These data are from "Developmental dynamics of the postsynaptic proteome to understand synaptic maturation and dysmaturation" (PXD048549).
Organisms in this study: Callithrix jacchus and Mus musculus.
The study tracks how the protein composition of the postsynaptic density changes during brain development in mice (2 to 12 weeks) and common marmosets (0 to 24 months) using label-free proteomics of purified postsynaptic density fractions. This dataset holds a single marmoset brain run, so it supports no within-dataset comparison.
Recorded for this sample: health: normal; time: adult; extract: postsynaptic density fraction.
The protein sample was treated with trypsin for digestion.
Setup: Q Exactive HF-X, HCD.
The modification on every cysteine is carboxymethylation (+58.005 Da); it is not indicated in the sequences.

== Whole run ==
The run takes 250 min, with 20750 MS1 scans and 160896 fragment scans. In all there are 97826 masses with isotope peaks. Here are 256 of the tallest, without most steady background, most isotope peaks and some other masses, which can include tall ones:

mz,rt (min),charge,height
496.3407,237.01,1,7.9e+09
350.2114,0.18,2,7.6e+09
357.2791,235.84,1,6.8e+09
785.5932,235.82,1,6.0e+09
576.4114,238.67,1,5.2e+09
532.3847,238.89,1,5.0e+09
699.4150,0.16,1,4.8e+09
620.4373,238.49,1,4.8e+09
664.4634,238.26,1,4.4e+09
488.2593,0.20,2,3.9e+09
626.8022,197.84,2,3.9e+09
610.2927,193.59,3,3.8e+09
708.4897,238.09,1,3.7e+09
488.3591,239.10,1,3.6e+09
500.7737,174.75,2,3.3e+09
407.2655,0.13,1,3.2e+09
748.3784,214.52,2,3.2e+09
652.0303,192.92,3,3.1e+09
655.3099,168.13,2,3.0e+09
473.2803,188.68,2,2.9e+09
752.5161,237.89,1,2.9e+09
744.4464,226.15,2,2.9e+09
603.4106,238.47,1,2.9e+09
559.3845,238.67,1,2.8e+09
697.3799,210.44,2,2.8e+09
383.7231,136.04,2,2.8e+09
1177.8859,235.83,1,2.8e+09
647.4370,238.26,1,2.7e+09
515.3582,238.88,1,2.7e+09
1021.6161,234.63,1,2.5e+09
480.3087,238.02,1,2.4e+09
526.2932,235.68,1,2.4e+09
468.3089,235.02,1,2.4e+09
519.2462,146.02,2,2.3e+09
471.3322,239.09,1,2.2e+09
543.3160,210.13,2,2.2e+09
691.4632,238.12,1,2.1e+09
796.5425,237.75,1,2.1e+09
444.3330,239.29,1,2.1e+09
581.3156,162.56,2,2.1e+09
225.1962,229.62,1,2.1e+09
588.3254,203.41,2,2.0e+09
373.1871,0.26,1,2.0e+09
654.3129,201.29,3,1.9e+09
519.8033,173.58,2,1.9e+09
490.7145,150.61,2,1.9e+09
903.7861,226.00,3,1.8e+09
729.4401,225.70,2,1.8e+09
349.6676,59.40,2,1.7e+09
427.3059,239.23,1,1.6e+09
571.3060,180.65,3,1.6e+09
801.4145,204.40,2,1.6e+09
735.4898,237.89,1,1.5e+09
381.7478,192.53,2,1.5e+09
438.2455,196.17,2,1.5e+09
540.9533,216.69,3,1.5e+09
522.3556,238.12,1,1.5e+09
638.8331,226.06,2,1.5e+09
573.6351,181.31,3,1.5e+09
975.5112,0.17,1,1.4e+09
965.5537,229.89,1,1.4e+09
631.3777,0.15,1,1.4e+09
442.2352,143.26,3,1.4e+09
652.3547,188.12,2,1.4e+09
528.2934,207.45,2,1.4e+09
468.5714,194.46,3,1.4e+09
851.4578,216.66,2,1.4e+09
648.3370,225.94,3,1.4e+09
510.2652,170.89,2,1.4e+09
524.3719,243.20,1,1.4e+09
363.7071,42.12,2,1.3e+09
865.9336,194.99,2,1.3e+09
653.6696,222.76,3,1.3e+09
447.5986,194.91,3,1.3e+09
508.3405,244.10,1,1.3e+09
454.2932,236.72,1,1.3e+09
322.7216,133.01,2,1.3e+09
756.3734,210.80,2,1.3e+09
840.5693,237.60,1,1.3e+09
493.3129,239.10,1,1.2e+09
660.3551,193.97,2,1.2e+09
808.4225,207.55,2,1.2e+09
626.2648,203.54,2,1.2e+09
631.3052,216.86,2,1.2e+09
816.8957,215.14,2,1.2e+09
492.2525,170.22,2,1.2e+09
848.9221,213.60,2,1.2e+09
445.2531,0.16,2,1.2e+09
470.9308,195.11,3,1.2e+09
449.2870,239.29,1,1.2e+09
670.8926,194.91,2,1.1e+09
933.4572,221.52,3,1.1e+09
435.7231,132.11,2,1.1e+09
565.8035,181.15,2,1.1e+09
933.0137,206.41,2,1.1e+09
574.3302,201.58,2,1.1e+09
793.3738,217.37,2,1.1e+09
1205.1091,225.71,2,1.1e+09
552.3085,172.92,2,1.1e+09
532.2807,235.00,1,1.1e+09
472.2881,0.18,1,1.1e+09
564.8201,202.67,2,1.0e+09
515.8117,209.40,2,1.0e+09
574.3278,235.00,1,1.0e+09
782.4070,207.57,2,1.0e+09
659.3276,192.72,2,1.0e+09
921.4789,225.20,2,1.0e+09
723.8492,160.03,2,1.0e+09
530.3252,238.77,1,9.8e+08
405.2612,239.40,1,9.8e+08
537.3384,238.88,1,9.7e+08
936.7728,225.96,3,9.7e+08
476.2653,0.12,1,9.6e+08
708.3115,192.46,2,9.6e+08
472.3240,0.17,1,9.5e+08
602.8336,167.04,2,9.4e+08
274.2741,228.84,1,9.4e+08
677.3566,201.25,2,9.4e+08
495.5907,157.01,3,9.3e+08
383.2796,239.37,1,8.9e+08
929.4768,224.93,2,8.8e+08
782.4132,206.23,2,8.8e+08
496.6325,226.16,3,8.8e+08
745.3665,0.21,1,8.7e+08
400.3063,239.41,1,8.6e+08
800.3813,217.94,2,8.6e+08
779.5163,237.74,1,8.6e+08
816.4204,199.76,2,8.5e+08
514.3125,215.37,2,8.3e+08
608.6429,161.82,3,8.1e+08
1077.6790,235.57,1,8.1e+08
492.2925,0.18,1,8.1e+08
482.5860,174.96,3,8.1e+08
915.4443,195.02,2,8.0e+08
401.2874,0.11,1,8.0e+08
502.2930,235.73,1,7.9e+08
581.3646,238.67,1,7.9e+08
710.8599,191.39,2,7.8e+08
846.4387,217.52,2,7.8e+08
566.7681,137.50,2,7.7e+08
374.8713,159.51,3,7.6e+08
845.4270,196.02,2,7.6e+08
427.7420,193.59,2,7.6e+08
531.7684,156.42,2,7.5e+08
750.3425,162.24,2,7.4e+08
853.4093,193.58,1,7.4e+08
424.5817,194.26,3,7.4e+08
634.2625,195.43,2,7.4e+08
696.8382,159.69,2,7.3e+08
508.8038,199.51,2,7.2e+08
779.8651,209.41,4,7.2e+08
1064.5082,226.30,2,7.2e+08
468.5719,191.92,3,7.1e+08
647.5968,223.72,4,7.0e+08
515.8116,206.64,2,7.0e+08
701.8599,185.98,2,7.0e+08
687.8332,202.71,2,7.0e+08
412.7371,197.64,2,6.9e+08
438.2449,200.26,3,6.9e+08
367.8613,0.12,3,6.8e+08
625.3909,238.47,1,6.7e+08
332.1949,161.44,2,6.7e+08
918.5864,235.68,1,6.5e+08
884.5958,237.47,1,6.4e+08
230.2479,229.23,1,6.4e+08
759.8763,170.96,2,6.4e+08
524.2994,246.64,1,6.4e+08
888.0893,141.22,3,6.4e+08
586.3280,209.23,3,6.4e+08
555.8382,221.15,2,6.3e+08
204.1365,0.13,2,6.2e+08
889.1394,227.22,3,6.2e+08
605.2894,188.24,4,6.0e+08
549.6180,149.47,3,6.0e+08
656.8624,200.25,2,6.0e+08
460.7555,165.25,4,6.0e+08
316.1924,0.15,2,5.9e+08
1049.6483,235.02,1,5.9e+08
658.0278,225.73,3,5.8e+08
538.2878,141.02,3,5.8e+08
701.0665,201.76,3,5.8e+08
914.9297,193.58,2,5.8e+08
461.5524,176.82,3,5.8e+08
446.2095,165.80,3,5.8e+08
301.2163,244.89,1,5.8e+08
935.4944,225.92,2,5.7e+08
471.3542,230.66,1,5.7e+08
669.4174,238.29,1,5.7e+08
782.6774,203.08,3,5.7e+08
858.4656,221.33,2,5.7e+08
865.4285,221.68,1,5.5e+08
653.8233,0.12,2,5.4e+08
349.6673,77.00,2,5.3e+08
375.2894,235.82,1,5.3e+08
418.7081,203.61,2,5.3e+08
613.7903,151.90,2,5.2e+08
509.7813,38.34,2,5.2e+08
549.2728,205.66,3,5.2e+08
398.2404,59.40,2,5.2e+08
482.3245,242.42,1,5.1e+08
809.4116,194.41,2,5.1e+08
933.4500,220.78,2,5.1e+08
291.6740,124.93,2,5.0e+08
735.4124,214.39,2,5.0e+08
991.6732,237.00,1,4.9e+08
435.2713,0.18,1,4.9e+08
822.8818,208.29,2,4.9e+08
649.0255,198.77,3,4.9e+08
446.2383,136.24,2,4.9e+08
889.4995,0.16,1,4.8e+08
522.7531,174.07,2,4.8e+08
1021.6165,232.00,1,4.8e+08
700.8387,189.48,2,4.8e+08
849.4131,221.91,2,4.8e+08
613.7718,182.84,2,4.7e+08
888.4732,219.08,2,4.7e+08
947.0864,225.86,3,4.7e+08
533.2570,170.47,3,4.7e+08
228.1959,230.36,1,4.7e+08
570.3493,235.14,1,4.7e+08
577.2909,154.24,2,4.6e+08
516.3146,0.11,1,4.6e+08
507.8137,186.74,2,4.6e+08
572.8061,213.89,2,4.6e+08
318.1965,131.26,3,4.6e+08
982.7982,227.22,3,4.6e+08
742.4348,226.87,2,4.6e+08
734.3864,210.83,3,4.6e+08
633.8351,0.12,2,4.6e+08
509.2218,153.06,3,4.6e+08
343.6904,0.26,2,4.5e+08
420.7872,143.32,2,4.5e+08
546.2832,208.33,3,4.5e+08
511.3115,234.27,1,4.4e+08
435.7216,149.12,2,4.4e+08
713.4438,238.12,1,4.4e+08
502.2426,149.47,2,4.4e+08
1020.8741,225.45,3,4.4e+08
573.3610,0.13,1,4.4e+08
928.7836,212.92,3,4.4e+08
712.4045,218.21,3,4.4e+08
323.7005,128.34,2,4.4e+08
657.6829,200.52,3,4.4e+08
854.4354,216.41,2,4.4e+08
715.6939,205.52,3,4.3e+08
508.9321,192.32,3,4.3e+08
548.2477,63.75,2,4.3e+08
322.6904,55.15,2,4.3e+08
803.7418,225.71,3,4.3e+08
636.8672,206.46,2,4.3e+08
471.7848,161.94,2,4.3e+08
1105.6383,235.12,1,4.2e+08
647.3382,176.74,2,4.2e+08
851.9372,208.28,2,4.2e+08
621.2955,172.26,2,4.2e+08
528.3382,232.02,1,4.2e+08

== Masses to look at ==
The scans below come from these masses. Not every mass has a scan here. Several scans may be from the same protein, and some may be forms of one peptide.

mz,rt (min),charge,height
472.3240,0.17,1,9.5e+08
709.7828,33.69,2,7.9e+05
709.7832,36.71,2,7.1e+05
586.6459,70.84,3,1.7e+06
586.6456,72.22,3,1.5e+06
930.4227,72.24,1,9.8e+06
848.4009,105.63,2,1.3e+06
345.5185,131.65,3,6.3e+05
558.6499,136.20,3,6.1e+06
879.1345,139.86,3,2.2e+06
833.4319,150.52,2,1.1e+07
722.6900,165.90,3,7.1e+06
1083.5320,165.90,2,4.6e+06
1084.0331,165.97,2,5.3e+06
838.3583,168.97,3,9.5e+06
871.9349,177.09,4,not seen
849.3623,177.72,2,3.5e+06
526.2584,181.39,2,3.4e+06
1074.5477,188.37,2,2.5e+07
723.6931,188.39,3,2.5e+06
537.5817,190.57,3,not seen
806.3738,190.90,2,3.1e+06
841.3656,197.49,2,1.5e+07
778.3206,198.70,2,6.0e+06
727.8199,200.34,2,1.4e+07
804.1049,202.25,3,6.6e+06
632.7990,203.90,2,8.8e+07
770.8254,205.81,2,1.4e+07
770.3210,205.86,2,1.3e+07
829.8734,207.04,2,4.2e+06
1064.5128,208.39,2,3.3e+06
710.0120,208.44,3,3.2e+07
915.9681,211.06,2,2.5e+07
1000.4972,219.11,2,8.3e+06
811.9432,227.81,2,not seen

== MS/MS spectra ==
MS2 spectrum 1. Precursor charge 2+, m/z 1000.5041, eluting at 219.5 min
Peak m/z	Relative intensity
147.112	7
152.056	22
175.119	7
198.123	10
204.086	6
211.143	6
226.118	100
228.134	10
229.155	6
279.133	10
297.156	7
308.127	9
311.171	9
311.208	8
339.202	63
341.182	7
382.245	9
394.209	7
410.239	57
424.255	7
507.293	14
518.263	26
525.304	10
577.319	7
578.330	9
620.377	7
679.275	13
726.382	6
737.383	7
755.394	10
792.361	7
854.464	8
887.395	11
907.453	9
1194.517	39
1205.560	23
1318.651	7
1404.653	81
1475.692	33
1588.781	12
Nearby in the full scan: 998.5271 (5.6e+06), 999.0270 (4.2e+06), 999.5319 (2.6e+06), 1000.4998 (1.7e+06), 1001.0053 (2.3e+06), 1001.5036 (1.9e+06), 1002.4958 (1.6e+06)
Candidate: SVPQIAPLPSSMLCPICK (secure, 99%)
Source protein: Bassoon presynaptic cytomatrix protein (BSN, F6T4B8)
Peak labels:
y12 1404.653
int(PQI) 339.202
int(PQIA) 410.239
y10 1194.517
y13 1475.692
y4 518.263
b5-H2O 507.293
y5 679.275
y14 1588.781
b5 525.304
b6-H2O 578.330
y2 308.127
y16^2 907.453
y6 792.361
b4-H2O 394.209
int(PQIAPL) 620.377
y1 147.112

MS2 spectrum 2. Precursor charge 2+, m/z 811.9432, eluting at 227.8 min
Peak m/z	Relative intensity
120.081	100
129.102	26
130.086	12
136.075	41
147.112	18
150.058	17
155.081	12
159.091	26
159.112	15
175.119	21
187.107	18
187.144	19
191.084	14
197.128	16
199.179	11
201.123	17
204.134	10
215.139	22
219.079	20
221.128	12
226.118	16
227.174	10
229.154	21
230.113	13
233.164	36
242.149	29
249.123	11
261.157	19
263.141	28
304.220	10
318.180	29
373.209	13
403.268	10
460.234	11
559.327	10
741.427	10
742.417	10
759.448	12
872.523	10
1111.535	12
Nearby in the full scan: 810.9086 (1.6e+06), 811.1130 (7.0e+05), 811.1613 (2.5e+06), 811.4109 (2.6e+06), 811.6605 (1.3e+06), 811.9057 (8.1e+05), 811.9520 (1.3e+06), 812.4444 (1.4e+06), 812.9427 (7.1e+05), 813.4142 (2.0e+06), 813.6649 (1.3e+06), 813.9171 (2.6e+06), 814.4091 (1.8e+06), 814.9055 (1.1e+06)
Candidate: LFGLGASLLTQASTLM (probable, 90%)
Source protein: Bassoon presynaptic cytomatrix protein (BSN, F6T4B8)
Peak labels:
immonium F 120.081
a2 233.164
int(LGA) 242.149
b3 318.180
y2 263.141
b2 261.157
y1 150.058
int(ASTL) 373.209
b8 759.448
b9 872.523
b6 559.327
b8-H2O 741.427

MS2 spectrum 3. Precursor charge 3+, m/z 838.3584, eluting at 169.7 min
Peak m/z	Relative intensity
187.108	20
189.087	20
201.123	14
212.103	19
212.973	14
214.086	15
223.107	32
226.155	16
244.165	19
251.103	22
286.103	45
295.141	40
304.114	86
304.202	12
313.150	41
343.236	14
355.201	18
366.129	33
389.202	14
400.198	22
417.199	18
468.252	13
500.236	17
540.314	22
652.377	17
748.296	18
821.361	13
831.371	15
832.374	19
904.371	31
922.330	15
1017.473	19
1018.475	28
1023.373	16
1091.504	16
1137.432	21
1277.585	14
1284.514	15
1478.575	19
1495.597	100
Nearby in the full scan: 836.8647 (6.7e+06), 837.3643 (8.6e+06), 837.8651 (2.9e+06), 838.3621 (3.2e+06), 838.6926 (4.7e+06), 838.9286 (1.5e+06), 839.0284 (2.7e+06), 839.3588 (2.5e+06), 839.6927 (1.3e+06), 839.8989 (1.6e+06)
Candidate: TSDLTSTPSQPNFNTCTQCHSK (probable, 90%)
Source protein: Bassoon presynaptic cytomatrix protein (BSN, F6T4B8)
Peak labels:
y12 1495.597
b3 304.114
b3-H2O 286.103
int(PSQ) 313.150
int(PSQ-H2O) 295.141
y15^2 904.371
b10 1018.475
y9 1137.432
b2 189.087
y12-NH3 1478.575
int(PN) 212.103
y12^2 748.296
b4 417.199
b5-H2O 500.236
y8 1023.373
y7 922.330
y10 1284.514
a4 389.202

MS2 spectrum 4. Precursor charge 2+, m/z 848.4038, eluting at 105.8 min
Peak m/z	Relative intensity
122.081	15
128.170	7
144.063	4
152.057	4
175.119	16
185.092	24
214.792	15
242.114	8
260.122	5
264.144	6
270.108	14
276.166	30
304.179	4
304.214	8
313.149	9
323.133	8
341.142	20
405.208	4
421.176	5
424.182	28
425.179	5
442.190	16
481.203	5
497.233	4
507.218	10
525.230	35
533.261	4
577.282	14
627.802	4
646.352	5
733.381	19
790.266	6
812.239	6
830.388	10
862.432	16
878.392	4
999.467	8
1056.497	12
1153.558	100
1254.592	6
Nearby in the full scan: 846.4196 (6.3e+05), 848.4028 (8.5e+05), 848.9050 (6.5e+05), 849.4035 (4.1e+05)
Candidate: [-17.0265]-QASATTPGHESLQETR (secure, 99%)
Source protein: Bassoon presynaptic cytomatrix protein (BSN, F6T4B8)
Peak labels:
y10 1153.558
b6-H2O 525.230
y2 276.166
b5-H2O 424.182
b4 341.142
y6 733.381
y1 175.119
y7 862.432
b5 442.190
b3 270.108
y10^2 577.282
y9 1056.497
a4 313.149
a3 242.114
y8 999.467
b4-H2O 323.133
y11 1254.592
y5 646.352
int(SAT) 260.122
y3 405.208
y4 533.261
y11^2 627.802

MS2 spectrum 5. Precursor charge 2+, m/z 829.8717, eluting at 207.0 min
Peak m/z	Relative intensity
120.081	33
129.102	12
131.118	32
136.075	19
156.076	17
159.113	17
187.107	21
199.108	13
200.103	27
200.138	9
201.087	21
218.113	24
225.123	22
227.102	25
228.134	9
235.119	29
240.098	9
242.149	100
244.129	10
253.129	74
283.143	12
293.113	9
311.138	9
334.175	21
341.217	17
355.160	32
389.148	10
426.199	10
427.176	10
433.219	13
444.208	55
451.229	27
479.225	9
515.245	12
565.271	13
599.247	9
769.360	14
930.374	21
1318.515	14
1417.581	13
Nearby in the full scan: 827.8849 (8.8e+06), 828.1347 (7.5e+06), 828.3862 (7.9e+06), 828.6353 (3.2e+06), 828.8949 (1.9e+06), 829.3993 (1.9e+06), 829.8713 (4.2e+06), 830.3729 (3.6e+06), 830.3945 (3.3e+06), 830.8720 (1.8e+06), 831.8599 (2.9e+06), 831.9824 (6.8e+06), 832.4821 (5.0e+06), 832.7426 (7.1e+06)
Candidate: LQVCNLCGFNPTPH (secure, 99%)
Source protein: Bassoon presynaptic cytomatrix protein (BSN, F6T4B8)
Peak labels:
b2 242.149
y2 253.129
immonium F 120.081
y2-H2O 235.119
y4 451.229
b2-NH3 225.123
y8 930.374
y1 156.076
b3 341.217
y7 769.360
y11 1318.515
y12 1417.581
y4-H2O 433.219
y5 565.271
int(PT) 199.108
int(QVC) 389.148
int(QV-CO) 200.138
b5-NH3 599.247
int(QV) 228.134

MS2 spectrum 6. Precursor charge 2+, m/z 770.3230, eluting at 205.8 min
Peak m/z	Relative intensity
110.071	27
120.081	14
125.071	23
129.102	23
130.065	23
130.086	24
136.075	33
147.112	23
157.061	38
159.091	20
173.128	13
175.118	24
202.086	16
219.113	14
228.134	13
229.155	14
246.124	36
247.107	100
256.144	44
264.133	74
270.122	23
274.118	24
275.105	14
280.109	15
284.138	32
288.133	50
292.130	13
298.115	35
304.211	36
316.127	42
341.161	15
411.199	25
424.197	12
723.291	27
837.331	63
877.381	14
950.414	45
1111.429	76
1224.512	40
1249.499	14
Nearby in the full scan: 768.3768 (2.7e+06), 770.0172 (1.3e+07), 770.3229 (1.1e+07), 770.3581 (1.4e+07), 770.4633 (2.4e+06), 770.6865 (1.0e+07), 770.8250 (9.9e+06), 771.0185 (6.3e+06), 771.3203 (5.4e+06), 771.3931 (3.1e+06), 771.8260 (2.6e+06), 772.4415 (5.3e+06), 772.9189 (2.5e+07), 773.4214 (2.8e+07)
Candidate: EWLCLNCQMQR (secure, 99%)
Source protein: Bassoon presynaptic cytomatrix protein (BSN, F6T4B8) (or a close relative)
Peak labels:
y8 1111.429
y6 837.331
a2 288.133
y7 950.414
b2 316.127
y9 1224.512
b2-H2O 298.115
y5 723.291
b3-H2O 411.199
y1 175.118
immonium W 159.091

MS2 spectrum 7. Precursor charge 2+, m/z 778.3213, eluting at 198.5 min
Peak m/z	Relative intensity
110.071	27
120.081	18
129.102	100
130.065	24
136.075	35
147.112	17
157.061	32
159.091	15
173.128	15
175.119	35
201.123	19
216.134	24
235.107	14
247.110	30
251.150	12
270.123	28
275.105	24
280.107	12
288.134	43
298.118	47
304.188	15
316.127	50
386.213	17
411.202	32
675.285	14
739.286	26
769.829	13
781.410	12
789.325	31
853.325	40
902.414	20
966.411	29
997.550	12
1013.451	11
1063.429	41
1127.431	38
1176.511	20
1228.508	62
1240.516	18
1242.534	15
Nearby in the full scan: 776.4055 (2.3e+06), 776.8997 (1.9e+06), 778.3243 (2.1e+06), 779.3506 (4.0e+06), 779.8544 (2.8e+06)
Compared with scan 6, the neutral mass is about 16.00 Da heavier. The peaks in common include that scan's b2 and y1. Moved by the same mass: scan 6's y5 to 739.286, y6 to 853.325, y7 to 966.411, y8 to 1127.431, y9 to 1240.516.
Candidate: EWLCLNCQM[+15.9949]QR (secure, 99%)
Source protein: Bassoon presynaptic cytomatrix protein (BSN, F6T4B8) (or a close relative)
Peak labels:
b2 316.127
b2-H2O 298.118
a2 288.134
y8-CH4SO 1063.429
y6 853.325
y8 1127.431
y1 175.119
b3-H2O 411.202
y6-CH4SO 789.325
y7 966.411
y5 739.286
y7-CH4SO 902.414
y9-CH4SO 1176.511
y9 1240.516
y3-CH4SO 386.213
immonium W 159.091
y5-CH4SO 675.285

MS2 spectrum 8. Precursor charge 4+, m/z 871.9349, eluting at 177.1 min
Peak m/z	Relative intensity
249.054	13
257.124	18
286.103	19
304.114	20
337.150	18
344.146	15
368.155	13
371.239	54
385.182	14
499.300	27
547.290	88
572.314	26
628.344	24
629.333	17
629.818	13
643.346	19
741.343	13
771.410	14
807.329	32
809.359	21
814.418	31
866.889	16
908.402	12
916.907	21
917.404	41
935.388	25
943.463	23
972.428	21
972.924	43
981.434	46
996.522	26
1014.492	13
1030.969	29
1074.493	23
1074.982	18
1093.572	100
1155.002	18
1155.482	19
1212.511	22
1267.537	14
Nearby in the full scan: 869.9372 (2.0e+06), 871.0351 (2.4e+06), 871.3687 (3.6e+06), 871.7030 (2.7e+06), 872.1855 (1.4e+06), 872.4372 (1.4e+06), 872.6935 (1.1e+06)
Candidate: QPQMQQQQQQQQQQQSLGLQPPQQAPTQAR (uncertain, 60%)
Source protein: a variant or close relative of Bassoon presynaptic cytomatrix protein (BSN, F6T4B8), if the peptide is right
Peak labels:
y10 1093.572
y10^2 547.290
y9 996.522
y5 572.314
y6 643.346
b3-NH3 337.150
y7 771.410
int(QQQ) 385.182

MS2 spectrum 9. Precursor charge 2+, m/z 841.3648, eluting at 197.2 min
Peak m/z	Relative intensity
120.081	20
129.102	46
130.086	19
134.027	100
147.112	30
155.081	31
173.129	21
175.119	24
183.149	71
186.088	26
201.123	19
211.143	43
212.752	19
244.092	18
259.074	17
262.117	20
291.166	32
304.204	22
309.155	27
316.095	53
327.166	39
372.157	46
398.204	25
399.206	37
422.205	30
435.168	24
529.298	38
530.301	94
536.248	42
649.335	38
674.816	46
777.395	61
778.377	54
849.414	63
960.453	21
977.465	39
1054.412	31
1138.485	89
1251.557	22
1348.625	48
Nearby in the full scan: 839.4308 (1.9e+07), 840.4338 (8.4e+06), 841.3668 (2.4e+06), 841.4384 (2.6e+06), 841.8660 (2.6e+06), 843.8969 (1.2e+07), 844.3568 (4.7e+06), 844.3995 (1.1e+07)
Candidate: ATCPLCQAELNMGSK (secure, 99%)
Source protein: Bassoon presynaptic cytomatrix protein (BSN, F6T4B8)
Peak labels:
y10 1138.485
int(PL-CO) 183.149
y8 849.414
y7 778.377
b3-H2O 316.095
y12 1348.625
y12^2 674.816
y1-H2O 129.102
int(CPL) 372.157
int(PL) 211.143
y5 536.248
y9 977.465
y6 649.335
y3 291.166
b2-H2O 155.081
y1 147.112
y4 422.205
y11 1251.557
y9-NH3 960.453
y1-NH3 130.086
int(CP) 259.074

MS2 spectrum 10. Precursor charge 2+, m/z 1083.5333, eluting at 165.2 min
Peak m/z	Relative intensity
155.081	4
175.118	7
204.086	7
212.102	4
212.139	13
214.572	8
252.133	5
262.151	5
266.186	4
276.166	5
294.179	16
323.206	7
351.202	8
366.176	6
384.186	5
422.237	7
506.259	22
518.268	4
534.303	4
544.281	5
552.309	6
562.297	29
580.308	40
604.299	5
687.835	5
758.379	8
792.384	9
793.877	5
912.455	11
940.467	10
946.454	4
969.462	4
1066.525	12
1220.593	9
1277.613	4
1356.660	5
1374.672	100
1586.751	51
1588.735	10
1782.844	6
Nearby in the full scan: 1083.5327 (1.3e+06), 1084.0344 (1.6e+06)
Candidate: GTAGPPVPDPGPGPGPGPGPGSTSR (secure, 99%)
Source protein: Bassoon presynaptic cytomatrix protein (BSN, F6T4B8)
Peak labels:
y16 1374.672
y18 1586.751
b7 580.308
b7-H2O 562.297
int(PPVPD) 506.259
int(PPV) 294.179
y12 1066.525
y10 912.455
y21^2 940.467
b9 792.384
y14 1220.593
int(GPPV) 351.202
y8 758.379
y1 175.118
y20 1782.844
a7 552.309
b5-H2O 366.176
y16^2 687.835
y2 262.151
y6 604.299
int(GPP) 252.133
y16-H2O 1356.660
b5 384.186
y18^2 793.877
int(GP) 155.081
y11 969.462
y15 1277.613
b3-H2O 212.102
b11 946.454

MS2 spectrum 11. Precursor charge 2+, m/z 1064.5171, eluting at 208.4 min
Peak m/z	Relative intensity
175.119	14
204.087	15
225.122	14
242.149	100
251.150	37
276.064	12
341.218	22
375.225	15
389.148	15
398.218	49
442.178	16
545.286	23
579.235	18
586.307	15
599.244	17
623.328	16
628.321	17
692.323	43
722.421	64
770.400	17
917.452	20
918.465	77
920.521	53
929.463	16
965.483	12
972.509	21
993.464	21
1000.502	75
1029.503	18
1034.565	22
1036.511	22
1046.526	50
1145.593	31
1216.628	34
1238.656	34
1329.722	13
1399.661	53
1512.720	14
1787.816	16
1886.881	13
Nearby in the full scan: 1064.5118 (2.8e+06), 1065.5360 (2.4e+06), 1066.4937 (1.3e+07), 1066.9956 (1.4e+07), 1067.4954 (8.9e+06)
Relative to scan 5, the neutral mass is about 469.29 Da heavier. Recurring here: scan 5's b2 and b3. Moved by the same mass: scan 5's y2 to 722.421 (y6 here), y4 to 920.521 (y8 here), y5 to 1034.565 (y9 here), y7 to 1238.656 (y11 here), y8 to 1399.661 (y12 here).
Candidate: LQVCNLCGFNPTPHLVEK (probable, 90%)
Source protein: Bassoon presynaptic cytomatrix protein (BSN, F6T4B8)
Peak labels:
b2 242.149
y6 722.421
y12 1399.661
y8 920.521
y11 1238.656
y9 1034.565
b3 341.218
y15 1787.816
y3 375.225
int(QVC) 389.148
b2-NH3 225.122
y16 1886.881

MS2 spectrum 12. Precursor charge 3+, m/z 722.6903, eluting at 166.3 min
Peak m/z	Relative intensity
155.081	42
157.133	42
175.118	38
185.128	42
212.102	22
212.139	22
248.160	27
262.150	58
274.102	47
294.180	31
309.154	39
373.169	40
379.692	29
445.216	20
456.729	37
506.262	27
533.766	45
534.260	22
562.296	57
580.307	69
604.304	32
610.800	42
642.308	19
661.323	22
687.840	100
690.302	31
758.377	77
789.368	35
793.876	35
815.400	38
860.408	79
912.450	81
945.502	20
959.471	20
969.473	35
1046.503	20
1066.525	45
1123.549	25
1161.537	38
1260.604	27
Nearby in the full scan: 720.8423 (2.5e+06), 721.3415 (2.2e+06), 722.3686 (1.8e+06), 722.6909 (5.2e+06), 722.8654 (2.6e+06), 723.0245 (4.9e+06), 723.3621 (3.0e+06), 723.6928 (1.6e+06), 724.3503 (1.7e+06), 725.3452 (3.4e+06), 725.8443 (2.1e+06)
Same neutral mass as scan 10, at another charge. Shared peaks include scan 10's y2, y6, y8, y10, y11, y12, y16^2 and y18^2.
Candidate: GTAGPPVPDPGPGPGPGPGPGSTSR (secure, 99%)
Source protein: Bassoon presynaptic cytomatrix protein (BSN, F6T4B8)
Peak labels:
y16^2 687.840
y10 912.450
y8 758.377
b7 580.307
y2 262.150
b7-H2O 562.296
y12^2 533.766
y12 1066.525
int(GP) 155.081
y14^2 610.800
int(PGPG) 309.154
y9 815.400
y1 175.118
y10^2 456.729
y18^2 793.876
y11 969.473
y6 604.304
int(PPV) 294.180
y8^2 379.692
y15-NH3 1260.604
int(PPVPD) 506.262
y13 1123.549
b3-H2O 212.102
y7 661.323
y24-NH3^2 1046.503
Likely also present: AIVDSVAVEEQER, charge 2, m/z 722.87; its peaks: b2 185.128, y5 690.302, y6 789.368, y7 860.408, y8 959.471, y10 1161.537

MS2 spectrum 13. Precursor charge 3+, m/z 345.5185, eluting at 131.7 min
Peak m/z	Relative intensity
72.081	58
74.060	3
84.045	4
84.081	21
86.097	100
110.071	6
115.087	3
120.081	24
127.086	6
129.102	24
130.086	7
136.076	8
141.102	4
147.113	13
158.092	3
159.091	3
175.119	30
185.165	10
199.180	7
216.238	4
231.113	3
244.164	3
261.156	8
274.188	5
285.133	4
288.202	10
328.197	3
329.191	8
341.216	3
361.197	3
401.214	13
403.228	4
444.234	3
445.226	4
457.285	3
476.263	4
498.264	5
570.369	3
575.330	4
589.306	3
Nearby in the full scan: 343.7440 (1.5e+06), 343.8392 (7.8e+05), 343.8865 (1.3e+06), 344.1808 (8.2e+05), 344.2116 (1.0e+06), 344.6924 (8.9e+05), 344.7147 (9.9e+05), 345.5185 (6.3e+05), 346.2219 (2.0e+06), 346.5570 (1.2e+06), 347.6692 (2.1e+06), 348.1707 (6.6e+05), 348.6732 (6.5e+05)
Candidate: FHTQFLGGK (probable, 95%)
Source protein: FAST kinase domain-containing protein 4 (TBRG4, A0A8I3WGK0)
Peak labels:
immonium L/I 86.097
y1-H2O 129.102
immonium F 120.081
immonium K-NH3 84.081
y1 147.113
y3 261.156
y1-NH3 130.086
immonium H 110.071
immonium Q-NH3 84.045
b2 285.133
y8^2 444.234
y1^2 74.060

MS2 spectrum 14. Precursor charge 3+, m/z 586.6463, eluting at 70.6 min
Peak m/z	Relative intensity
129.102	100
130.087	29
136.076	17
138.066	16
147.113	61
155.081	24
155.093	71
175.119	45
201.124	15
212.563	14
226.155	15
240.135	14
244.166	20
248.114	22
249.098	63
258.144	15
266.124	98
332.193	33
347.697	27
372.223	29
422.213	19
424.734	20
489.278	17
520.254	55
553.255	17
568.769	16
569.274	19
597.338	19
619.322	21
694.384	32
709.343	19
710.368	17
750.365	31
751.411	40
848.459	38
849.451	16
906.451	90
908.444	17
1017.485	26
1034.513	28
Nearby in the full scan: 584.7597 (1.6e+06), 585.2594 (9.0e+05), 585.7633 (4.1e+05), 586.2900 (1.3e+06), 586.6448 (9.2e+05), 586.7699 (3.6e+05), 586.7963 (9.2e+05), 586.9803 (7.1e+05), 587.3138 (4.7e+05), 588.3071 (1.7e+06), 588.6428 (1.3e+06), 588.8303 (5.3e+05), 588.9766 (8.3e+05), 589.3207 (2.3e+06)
Candidate: EAGPKPSGSVPGPGPAPGAK (probable, 90%)
Source protein: Bassoon presynaptic cytomatrix protein (BSN, F6T4B8)
Peak labels:
y1-H2O 129.102
y1 147.113
y9 751.411
y10 848.459
y8 694.384
y4 372.223
y1-NH3 130.087
y8^2 347.697
y10^2 424.734
y7 597.338
y2-NH3 201.124
y3-NH3 258.144

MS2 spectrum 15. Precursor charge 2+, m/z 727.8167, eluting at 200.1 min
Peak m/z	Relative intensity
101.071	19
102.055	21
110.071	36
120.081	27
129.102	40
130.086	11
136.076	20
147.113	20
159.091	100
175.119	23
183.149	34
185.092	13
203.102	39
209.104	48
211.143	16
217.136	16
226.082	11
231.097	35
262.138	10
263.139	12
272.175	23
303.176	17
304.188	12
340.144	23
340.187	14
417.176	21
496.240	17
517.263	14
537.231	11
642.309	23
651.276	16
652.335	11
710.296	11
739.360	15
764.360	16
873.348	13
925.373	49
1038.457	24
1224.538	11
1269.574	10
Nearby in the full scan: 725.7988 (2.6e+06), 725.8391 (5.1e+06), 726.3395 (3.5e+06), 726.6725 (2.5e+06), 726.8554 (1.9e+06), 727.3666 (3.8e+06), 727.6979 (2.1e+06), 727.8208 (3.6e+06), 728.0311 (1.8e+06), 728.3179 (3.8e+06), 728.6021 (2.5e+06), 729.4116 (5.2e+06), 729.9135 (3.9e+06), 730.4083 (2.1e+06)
Candidate: TEWLCLNCQTK (secure, 99%)
Source protein: Bassoon presynaptic cytomatrix protein (BSN, F6T4B8)
Peak labels:
immonium W 159.091
y7 925.373
y1-H2O 129.102
a2 203.102
b2 231.097
y8 1038.457
b3 417.176
immonium E 102.055
y1 147.113
immonium Q 101.071
y5 651.276
y6 764.360
y4 537.231
y1-NH3 130.086
y9 1224.538

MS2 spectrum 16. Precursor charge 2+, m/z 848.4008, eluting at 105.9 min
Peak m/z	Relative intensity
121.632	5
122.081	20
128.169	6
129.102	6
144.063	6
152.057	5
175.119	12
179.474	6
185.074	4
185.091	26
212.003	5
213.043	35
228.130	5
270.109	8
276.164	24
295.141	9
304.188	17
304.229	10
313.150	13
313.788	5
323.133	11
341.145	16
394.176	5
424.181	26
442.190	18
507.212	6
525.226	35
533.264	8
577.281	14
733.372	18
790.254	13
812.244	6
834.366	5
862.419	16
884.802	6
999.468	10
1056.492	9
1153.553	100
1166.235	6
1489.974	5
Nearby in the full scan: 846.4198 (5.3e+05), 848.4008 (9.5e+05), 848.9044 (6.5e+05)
The same precursor as scan 4 and at about the same time. The peaks in common include that scan's y2, y4, y6, y7, y8, y9, y10 and y10^2.
Candidate: [-17.0265]-QASATTPGHESLQETR (secure, 99%)
Source protein: Bassoon presynaptic cytomatrix protein (BSN, F6T4B8)
Peak labels:
y10 1153.553
b6-H2O 525.226
b5-H2O 424.181
y2 276.164
y6 733.372
b5 442.190
b4 341.145
y7 862.419
y10^2 577.281
a4 313.150
y1 175.119
b4-H2O 323.133
y8 999.468
y9 1056.492
b3 270.109
y4 533.264
b9 834.366

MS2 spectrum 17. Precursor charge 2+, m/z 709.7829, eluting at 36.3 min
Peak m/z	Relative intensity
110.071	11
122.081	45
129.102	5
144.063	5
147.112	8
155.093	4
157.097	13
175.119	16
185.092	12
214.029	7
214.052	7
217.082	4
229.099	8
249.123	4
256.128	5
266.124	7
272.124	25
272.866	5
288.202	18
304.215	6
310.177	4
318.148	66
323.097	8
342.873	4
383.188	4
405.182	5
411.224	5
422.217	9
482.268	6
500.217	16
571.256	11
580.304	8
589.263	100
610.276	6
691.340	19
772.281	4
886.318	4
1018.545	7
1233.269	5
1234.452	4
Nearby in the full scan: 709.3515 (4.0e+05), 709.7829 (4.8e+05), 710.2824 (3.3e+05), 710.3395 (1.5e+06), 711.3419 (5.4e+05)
Candidate: SPANYNTCTTCK (probable, 90%)
Source protein: Bassoon presynaptic cytomatrix protein (BSN, F6T4B8)
Peak labels:
a2 157.097
b2 185.092
y1 147.112
b3 256.128
y1-H2O 129.102
y7 886.318
y10 1234.452
y6 772.281

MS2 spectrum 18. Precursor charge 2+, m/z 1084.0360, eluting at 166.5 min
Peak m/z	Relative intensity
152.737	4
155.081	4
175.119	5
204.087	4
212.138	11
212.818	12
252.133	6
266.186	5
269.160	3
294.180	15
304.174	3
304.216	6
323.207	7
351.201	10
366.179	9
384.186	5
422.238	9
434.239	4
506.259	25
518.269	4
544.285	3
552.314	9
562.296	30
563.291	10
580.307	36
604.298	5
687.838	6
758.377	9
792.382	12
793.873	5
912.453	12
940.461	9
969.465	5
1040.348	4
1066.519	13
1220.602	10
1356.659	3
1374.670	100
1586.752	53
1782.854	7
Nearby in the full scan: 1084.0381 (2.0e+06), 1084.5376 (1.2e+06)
Candidate: GTAGPPVPDPGPGPGPGPGPGSTSR selected as M+1 (probable, 90%)
Source protein: Bassoon presynaptic cytomatrix protein (BSN, F6T4B8)
Peak labels:
y16 1374.670
y18 1586.752
b7 580.307
b7-H2O 562.296
int(PPVPD) 506.259
int(PPV) 294.180
y12 1066.519
y10 912.453
b9 792.382
int(GPPV) 351.201
y14 1220.602
y8 758.377
y21^2 940.461
a7 552.314
b5-H2O 366.179
y20 1782.854
int(GPP) 252.133
y16^2 687.838
y11 969.465
y1 175.119
y18^2 793.873
b5 384.186
y6 604.298
int(GP) 155.081
y16-H2O 1356.659

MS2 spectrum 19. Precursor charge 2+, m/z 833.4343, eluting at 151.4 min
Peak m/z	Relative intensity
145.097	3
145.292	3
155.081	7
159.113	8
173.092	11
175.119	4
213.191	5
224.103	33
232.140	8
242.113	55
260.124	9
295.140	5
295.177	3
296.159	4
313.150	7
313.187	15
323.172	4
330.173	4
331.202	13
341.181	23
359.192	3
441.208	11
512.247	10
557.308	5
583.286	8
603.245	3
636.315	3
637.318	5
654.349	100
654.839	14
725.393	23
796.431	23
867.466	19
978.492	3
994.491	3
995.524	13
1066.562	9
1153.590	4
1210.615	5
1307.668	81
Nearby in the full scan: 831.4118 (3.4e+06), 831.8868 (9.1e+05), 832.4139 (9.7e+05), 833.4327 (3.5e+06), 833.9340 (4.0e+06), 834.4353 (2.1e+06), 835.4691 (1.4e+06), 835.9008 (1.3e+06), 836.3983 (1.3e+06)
Candidate: ATSVPGSAQAAAPPEVGR (secure, 99%)
Source protein: Bassoon presynaptic cytomatrix protein (BSN, F6T4B8)
Peak labels:
y6 654.349
y14 1307.668
b3-H2O 242.113
y8 796.431
y7 725.393
b4-H2O 341.181
y9 867.466
y10 995.524
b2 173.092
int(PGSAQ) 441.208
int(PGSAQA) 512.247
b3 260.124
y11 1066.562
y2 232.140
int(PGSA) 313.150
b2-H2O 155.081
y13 1210.615
y5 557.308
y12 1153.590
y1 175.119
y10-NH3 978.492
b4 359.192
a2 145.097
b12-H2O 994.491

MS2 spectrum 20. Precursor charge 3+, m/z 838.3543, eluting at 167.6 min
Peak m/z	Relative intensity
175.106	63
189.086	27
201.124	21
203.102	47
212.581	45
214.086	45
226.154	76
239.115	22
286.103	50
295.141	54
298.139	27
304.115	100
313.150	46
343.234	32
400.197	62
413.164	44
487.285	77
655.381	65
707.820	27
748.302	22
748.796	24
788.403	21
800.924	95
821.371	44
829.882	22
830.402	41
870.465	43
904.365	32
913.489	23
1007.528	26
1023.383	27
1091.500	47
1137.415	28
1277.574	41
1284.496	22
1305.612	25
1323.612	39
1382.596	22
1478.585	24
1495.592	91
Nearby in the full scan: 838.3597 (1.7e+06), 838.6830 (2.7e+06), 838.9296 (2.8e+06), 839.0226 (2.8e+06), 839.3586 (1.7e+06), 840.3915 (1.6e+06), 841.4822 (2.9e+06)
Same precursor as scan 3, but 2 min earlier. Shared peaks include scan 3's b2, b3, y8, y9, y10, y12, y12^2 and y15^2.
Candidate: TSDLTSTPSQPNFNTCTQCHSK (probable, 90%)
Source protein: Bassoon presynaptic cytomatrix protein (BSN, F6T4B8)
Peak labels:
b3 304.115
y12 1495.592
int(PSQ-H2O) 295.141
b3-H2O 286.103
int(PSQ) 313.150
y15^2 904.365
y9 1137.415
b2 189.086
y8 1023.383
y12-NH3 1478.585
y12^2 748.302
y10 1284.496

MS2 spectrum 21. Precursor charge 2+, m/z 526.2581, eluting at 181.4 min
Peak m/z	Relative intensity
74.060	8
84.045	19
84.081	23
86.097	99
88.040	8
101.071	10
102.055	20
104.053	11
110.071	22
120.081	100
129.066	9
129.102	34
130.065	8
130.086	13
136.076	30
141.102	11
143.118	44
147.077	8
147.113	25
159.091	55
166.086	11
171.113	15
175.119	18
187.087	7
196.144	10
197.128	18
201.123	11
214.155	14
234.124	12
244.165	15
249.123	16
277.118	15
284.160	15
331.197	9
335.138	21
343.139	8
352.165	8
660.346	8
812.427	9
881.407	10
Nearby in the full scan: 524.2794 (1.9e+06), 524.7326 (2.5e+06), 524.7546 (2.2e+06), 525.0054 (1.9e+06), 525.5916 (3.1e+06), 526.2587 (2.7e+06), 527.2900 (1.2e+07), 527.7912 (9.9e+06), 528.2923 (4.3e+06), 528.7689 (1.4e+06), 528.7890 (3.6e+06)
Candidate: AVCLEFSPK (secure, 99%)
Source protein: Eukaryotic translation initiation factor 2A (EIF2A, F7IGL2)
Peak labels:
immonium F 120.081
immonium L/I 86.097
a2 143.118
y1-H2O 129.102
y1 147.113
immonium K-NH3 84.081
immonium E 102.055
immonium E-H2O 84.045
int(EF-CO) 249.123
b2 171.113
y2 244.165
int(EF) 277.118
y1-NH3 130.086
y7 881.407
y3 331.197

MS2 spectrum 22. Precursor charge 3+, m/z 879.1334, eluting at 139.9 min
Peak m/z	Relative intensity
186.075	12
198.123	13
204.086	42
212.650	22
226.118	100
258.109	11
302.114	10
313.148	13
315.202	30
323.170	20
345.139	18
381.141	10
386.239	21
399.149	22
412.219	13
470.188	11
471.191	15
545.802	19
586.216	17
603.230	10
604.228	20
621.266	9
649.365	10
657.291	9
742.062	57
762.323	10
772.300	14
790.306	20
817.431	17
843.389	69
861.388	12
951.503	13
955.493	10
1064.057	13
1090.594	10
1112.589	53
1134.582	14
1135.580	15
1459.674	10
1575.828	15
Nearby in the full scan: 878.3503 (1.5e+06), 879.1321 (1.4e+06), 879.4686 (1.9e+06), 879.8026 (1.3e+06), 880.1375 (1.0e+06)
Candidate: VSPQPPQPTKPSTAEPRPPAGEAPAK (probable, 90%)
Source protein: Bassoon presynaptic cytomatrix protein (BSN, F6T4B8)
Peak labels:
int(PAG) 226.118
y22^2 1112.589
y3 315.202
y4 386.239
int(PQP) 323.170
y11^2 545.802
y16 1575.828
y19^2 951.503
int(SPQ) 313.148
b4 412.219
y21^2 1064.057
int(AGE) 258.109
int(PPQPTK) 649.365
y11 1090.594

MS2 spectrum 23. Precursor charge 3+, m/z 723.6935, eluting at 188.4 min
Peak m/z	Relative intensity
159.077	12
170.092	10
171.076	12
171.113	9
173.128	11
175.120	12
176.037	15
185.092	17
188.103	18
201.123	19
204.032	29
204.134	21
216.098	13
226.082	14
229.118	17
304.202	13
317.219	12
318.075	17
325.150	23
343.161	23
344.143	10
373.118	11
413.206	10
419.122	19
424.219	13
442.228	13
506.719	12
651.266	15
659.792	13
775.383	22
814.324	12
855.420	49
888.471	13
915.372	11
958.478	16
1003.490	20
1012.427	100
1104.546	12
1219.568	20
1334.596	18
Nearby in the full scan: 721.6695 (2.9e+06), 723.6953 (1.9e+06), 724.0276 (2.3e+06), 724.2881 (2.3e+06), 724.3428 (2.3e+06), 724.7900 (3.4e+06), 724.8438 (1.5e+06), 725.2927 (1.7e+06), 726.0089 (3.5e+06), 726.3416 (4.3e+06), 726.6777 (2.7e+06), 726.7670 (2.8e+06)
Candidate: SATTVPTGLGATEQTQEGLTGK and a sodium ion in place of a proton (+21.982 Da), position not fixed by the fragments (uncertain, 40%)
Source protein: Bassoon presynaptic cytomatrix protein (BSN, F6T4B8), if the peptide is right
Peak labels:
y8 855.420
b4-H2O 343.161
y2 204.134
y4-NH3^2 201.123
b5-H2O 442.228
b2 159.077

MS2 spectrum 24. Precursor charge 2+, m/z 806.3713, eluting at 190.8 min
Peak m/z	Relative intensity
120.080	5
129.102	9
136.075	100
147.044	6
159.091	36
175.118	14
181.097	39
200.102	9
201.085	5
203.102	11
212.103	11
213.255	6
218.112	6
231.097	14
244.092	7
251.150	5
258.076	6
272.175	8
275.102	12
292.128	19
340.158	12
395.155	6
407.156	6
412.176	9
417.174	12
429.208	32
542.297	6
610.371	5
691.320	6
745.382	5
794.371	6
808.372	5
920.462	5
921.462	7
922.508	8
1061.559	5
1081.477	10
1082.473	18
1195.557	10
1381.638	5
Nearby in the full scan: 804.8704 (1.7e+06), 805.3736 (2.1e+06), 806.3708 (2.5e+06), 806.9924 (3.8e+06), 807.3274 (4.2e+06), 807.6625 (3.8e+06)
Candidate: TEWLCLNCQTKR selected as M+1 (uncertain, 60%); or TEWLCLN[+0.9840]CQTKR (outside chance, 15%); or TEWLCLNCQ[+0.9840]TKR (outside chance, 5%)
Source protein: Bassoon presynaptic cytomatrix protein (BSN, F6T4B8)
Peak labels under the best match:
immonium W 159.091
y8+i 1082.473
y1 175.118
b2 231.097
b3 417.174
a2 203.102
y8 1081.477
y7+i 921.462
y7 920.462

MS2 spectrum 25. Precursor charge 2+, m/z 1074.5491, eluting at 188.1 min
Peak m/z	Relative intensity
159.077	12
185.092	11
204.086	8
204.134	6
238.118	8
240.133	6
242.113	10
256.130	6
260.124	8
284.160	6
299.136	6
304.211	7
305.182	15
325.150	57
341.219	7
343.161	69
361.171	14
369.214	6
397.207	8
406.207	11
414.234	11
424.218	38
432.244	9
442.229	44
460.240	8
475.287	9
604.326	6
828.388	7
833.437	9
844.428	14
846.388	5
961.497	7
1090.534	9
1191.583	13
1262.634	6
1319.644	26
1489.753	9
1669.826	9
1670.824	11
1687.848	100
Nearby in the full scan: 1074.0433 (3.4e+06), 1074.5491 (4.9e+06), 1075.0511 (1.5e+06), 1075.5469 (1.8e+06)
Candidate: SATTVPTGLGATEQTQEGLTGK selected as M+1 (secure, 99%)
Source protein: Bassoon presynaptic cytomatrix protein (BSN, F6T4B8)
Peak labels:
y17 1687.848
b4-H2O 343.161
b5-H2O 442.229
y13 1319.644
y3 305.182
b4 361.171
y17^2 844.428
y11 1191.583
b2 159.077
y17-NH3 1670.824
b3-H2O 242.113
y17-H2O 1669.826
y5 475.287
y8 833.437
a5 432.244
y10 1090.534
y15 1489.753
int(PTG-H2O) 238.118
b5 460.240
b3 260.124
y9 961.497
int(PTG) 256.130
y2 204.134
int(PTGL) 369.214
y6 604.326

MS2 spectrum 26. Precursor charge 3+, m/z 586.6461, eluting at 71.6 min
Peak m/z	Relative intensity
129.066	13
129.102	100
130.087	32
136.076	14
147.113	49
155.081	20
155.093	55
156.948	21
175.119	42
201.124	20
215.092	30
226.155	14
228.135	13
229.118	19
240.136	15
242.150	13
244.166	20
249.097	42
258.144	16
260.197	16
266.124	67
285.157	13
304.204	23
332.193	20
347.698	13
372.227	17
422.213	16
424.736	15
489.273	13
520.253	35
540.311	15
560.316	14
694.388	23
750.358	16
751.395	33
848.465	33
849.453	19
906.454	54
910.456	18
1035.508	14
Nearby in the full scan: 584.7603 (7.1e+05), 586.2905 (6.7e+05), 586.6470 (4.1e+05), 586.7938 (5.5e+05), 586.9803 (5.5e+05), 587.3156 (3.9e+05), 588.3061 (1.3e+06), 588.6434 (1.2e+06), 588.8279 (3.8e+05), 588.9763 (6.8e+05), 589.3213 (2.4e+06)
The same precursor as scan 14. Recurring here: that scan's y1, y4, y8, y8^2, y9, y10 and y10^2.
Candidate: EAGPKPSGSVPGPGPAPGAK (probable, 90%)
Source protein: Bassoon presynaptic cytomatrix protein (BSN, F6T4B8)
Peak labels:
y1-H2O 129.102
y1 147.113
y10 848.465
y9 751.395
y1-NH3 130.087
y8 694.388
y2-NH3 201.124
b10 910.456
y4 372.227
y3-NH3 258.144
y6 540.311
y10^2 424.736
y8^2 347.698

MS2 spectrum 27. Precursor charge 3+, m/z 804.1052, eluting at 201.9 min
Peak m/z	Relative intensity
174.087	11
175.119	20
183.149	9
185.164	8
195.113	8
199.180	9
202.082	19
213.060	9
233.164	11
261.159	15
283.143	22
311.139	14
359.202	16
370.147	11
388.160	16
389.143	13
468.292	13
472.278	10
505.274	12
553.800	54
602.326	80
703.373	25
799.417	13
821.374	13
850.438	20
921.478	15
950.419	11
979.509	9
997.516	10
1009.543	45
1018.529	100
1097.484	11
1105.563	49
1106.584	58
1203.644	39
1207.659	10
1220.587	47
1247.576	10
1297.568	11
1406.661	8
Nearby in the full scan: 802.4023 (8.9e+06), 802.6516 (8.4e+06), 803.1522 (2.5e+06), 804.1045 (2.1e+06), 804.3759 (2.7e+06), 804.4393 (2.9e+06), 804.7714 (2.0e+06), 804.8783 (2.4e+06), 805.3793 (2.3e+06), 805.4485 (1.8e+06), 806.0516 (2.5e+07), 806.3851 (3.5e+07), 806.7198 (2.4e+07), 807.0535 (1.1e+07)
Candidate: LLEGSLGEPTPLPPPTSQQPPVR (probable, 90%)
Source protein: Bassoon presynaptic cytomatrix protein (BSN, F6T4B8)
Peak labels:
y11^2 602.326
y10 1106.584
y10^2 553.800
y9 1009.543
y11 1203.644
y1 175.119
y4 468.292
b8 799.417
y9^2 505.274
b12 1207.659
b10 997.516
a2 199.180
b10-H2O 979.509
int(PP) 195.113
Likely also present: NSWDSPAFSNDVIR, charge 2, m/z 804.38; its peaks: b2 202.082, b3 388.160, y6 703.373, y7 850.438, y8 921.478, y9 1018.529, y10 1105.563, y11 1220.587, y12 1406.661

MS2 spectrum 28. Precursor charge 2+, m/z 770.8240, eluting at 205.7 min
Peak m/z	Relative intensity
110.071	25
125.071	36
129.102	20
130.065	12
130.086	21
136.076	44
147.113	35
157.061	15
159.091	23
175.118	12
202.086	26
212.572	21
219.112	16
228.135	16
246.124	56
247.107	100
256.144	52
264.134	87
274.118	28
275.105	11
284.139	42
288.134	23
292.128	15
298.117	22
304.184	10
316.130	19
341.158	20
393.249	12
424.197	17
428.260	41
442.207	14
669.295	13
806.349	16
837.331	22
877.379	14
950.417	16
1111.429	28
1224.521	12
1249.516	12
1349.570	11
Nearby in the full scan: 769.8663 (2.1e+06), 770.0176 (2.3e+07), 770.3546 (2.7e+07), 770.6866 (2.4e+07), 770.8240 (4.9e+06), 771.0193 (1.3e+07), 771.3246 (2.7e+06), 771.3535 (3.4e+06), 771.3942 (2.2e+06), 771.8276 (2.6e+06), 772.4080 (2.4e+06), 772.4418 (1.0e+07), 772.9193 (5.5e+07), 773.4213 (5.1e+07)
Candidate: EWLCLNCQMQR selected as M+1 (secure, 99%)
Source protein: Bassoon presynaptic cytomatrix protein (BSN, F6T4B8) (or a close relative)
Peak labels:
y8 1111.429
immonium W 159.091
a2 288.134
y6 837.331
b2-H2O 298.117
b2 316.130
y7 950.417
y9 1224.521
y1 175.118

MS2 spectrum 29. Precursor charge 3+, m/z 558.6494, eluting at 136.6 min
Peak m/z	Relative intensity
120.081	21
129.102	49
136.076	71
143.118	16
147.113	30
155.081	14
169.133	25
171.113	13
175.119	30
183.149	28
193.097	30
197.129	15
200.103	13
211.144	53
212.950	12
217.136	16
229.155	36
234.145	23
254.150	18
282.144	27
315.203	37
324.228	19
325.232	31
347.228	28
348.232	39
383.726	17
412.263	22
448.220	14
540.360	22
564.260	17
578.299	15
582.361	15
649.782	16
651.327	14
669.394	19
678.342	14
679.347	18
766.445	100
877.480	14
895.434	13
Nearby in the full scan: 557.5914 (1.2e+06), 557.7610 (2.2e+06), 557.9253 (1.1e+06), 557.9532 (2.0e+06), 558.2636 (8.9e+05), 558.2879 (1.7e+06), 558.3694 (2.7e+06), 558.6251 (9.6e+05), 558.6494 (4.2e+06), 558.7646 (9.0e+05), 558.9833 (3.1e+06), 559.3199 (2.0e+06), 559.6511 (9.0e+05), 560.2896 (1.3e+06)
Candidate: QKGPQGLAQPSGPLPAK (probable, 90%)
Source protein: Bassoon presynaptic cytomatrix protein (BSN, F6T4B8)
Peak labels:
y8 766.445
y1-H2O 129.102
y3 315.203
y1 147.113
b2-H2O^2 120.081
y7 669.394
y8^2 383.726
y6 582.361
b6-H2O 578.299
y9-NH3 877.480

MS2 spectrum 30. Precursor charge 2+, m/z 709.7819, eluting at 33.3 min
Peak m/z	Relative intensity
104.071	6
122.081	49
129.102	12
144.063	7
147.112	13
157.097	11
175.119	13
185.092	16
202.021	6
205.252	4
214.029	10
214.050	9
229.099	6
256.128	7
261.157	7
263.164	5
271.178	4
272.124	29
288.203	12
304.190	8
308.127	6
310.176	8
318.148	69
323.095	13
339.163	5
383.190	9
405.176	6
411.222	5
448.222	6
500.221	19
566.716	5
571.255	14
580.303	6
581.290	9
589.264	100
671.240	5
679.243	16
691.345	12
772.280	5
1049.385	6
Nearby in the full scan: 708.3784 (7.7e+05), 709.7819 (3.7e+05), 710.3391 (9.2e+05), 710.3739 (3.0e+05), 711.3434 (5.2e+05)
The same precursor as scan 17, but 3 min earlier. The peaks in common include scan 17's b2, b3, y1 and y6.
Candidate: SPANYNTCTTCK (probable, 90%)
Source protein: Bassoon presynaptic cytomatrix protein (BSN, F6T4B8)
Peak labels:
b2 185.092
y1 147.112
y1-H2O 129.102
a2 157.097
b3 256.128
y8 1049.385
y2 308.127
y5 671.240
y6 772.280

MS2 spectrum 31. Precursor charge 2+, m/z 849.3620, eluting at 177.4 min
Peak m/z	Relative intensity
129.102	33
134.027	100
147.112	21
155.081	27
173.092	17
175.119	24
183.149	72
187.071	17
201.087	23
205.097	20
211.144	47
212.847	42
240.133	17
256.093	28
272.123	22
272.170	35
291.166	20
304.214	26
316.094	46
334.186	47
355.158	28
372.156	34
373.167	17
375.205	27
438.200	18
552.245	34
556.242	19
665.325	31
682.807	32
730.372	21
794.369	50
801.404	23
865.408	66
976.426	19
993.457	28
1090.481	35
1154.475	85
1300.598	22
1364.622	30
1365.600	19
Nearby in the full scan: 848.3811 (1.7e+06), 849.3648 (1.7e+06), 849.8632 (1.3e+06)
Against scan 9, this peptide measures about 15.99 Da heavier. The peaks in common include that scan's y1 and y3. Moved by the same mass: scan 9's y4 to 438.200, y5 to 552.245, y6 to 665.325, y7 to 794.369, y8 to 865.408.
Candidate: ATCPLCQAELNM[+15.9949]GSK (secure, 99%)
Source protein: Bassoon presynaptic cytomatrix protein (BSN, F6T4B8)
Peak labels:
y10 1154.475
y8 865.408
y7 794.369
b3-H2O 316.094
y10-CH4SO 1090.481
int(CPL) 372.156
y5 552.245
y1-H2O 129.102
y12^2 682.807
y6 665.325
y12 1364.622
y9 993.457
b2-H2O 155.081
y8-CH4SO 801.404
y7-CH4SO 730.372
y1 147.112
y3 291.166
y9-NH3 976.426
y4 438.200
b2 173.092

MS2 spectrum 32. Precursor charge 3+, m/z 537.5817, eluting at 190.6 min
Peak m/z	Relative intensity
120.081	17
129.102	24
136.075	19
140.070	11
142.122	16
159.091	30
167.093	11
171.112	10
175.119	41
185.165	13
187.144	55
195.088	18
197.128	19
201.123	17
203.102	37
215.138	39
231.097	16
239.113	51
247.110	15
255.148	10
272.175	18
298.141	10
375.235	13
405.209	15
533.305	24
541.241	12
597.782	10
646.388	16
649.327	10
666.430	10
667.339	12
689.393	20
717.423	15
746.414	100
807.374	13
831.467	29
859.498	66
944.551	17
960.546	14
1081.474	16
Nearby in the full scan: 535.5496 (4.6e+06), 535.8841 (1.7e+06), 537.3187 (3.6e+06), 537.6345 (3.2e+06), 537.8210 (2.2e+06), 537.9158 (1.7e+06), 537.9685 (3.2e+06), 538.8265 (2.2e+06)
Relative to scan 15, the neutral mass is about 156.10 Da heavier. The peaks in common include that scan's b2. Moved by the same mass: that scan's y5 to 807.374 (y6 here), y7 to 1081.474 (y8 here).
Candidate: TEWLCLNCQTKR (probable, 90%)
Source protein: Bassoon presynaptic cytomatrix protein (BSN, F6T4B8)
Peak labels:
y1 175.119
a2 203.102
immonium W 159.091
b2 231.097
y8 1081.474
y6 807.374
y8^2 541.241
y9^2 597.782
Likely also present: THIDTVINALKTER, charge 3, m/z 537.63; its peaks: b2 239.113, y3 405.209, y4 533.305, y5 646.388, b6 667.339, y6 717.423, y7 831.467, y8 944.551

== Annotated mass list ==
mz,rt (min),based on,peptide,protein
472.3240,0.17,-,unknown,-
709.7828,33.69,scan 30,SPANYNTCTTCK,BSN
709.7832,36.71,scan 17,SPANYNTCTTCK,BSN
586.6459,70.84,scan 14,EAGPKPSGSVPGPGPAPGAK,BSN
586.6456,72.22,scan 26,EAGPKPSGSVPGPGPAPGAK,BSN
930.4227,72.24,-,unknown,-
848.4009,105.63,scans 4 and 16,[-17.0265]-QASATTPGHESLQETR,BSN
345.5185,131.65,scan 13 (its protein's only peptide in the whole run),FHTQFLGGK,TBRG4 (rests on one peptide)
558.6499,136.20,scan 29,QKGPQGLAQPSGPLPAK,BSN
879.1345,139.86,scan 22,VSPQPPQPTKPSTAEPRPPAGEAPAK,BSN
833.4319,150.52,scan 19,ATSVPGSAQAAAPPEVGR,BSN
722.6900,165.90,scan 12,GTAGPPVPDPGPGPGPGPGPGSTSR,BSN
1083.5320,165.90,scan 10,GTAGPPVPDPGPGPGPGPGPGSTSR,BSN
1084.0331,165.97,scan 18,GTAGPPVPDPGPGPGPGPGPGSTSR selected as M+1,BSN
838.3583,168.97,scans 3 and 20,TSDLTSTPSQPNFNTCTQCHSK,BSN
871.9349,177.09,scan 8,QPQMQQQQQQQQQQQSLGLQPPQQAPTQAR (uncertain),"a variant or close relative of BSN, if the peptide is right"
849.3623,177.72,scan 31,ATCPLCQAELNM[+15.9949]GSK,BSN
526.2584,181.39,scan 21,AVCLEFSPK,EIF2A
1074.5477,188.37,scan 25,SATTVPTGLGATEQTQEGLTGK selected as M+1,BSN
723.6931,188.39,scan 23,SATTVPTGLGATEQTQEGLTGK with a sodium ion in place of a proton (+21.982 Da) (unlocalised) (only a guess),"BSN, if the peptide is right"
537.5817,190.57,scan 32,TEWLCLNCQTKR,BSN
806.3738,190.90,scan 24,TEWLCLNCQTKR selected as M+1 (uncertain),BSN
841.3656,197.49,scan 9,ATCPLCQAELNMGSK,BSN
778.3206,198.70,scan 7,EWLCLNCQM[+15.9949]QR,BSN (or a close relative)
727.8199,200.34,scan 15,TEWLCLNCQTK,BSN
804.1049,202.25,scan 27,LLEGSLGEPTPLPPPTSQQPPVR,BSN
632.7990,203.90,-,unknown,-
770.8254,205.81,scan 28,EWLCLNCQMQR selected as M+1,BSN (or a close relative)
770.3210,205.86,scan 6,EWLCLNCQMQR,BSN (or a close relative)
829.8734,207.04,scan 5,LQVCNLCGFNPTPH,BSN
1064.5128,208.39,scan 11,LQVCNLCGFNPTPHLVEK,BSN
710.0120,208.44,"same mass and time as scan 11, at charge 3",LQVCNLCGFNPTPHLVEK,BSN
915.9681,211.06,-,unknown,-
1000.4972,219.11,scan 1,SVPQIAPLPSSMLCPICK,BSN
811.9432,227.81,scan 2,LFGLGASLLTQASTLM,BSN

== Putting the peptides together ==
- Scans 1, 2, 3, 4, 5, 6, 7, 9, 10, 11, 12, 14, 15, 16, 17, 18, 19, 20, 22, 24, 25, 26, 27, 28, 29, 30, 31 and 32: 18 peptides of Bassoon presynaptic cytomatrix protein (BSN, F6T4B8). These scans cover residues 56-80, 100-115, 159-198, 216-226, 286-367, 396-415, 465-544 and 557-573 of its 3934 residues. 1 of the peptides could also come from a close relative. Scans 8 and 23 may belong here too.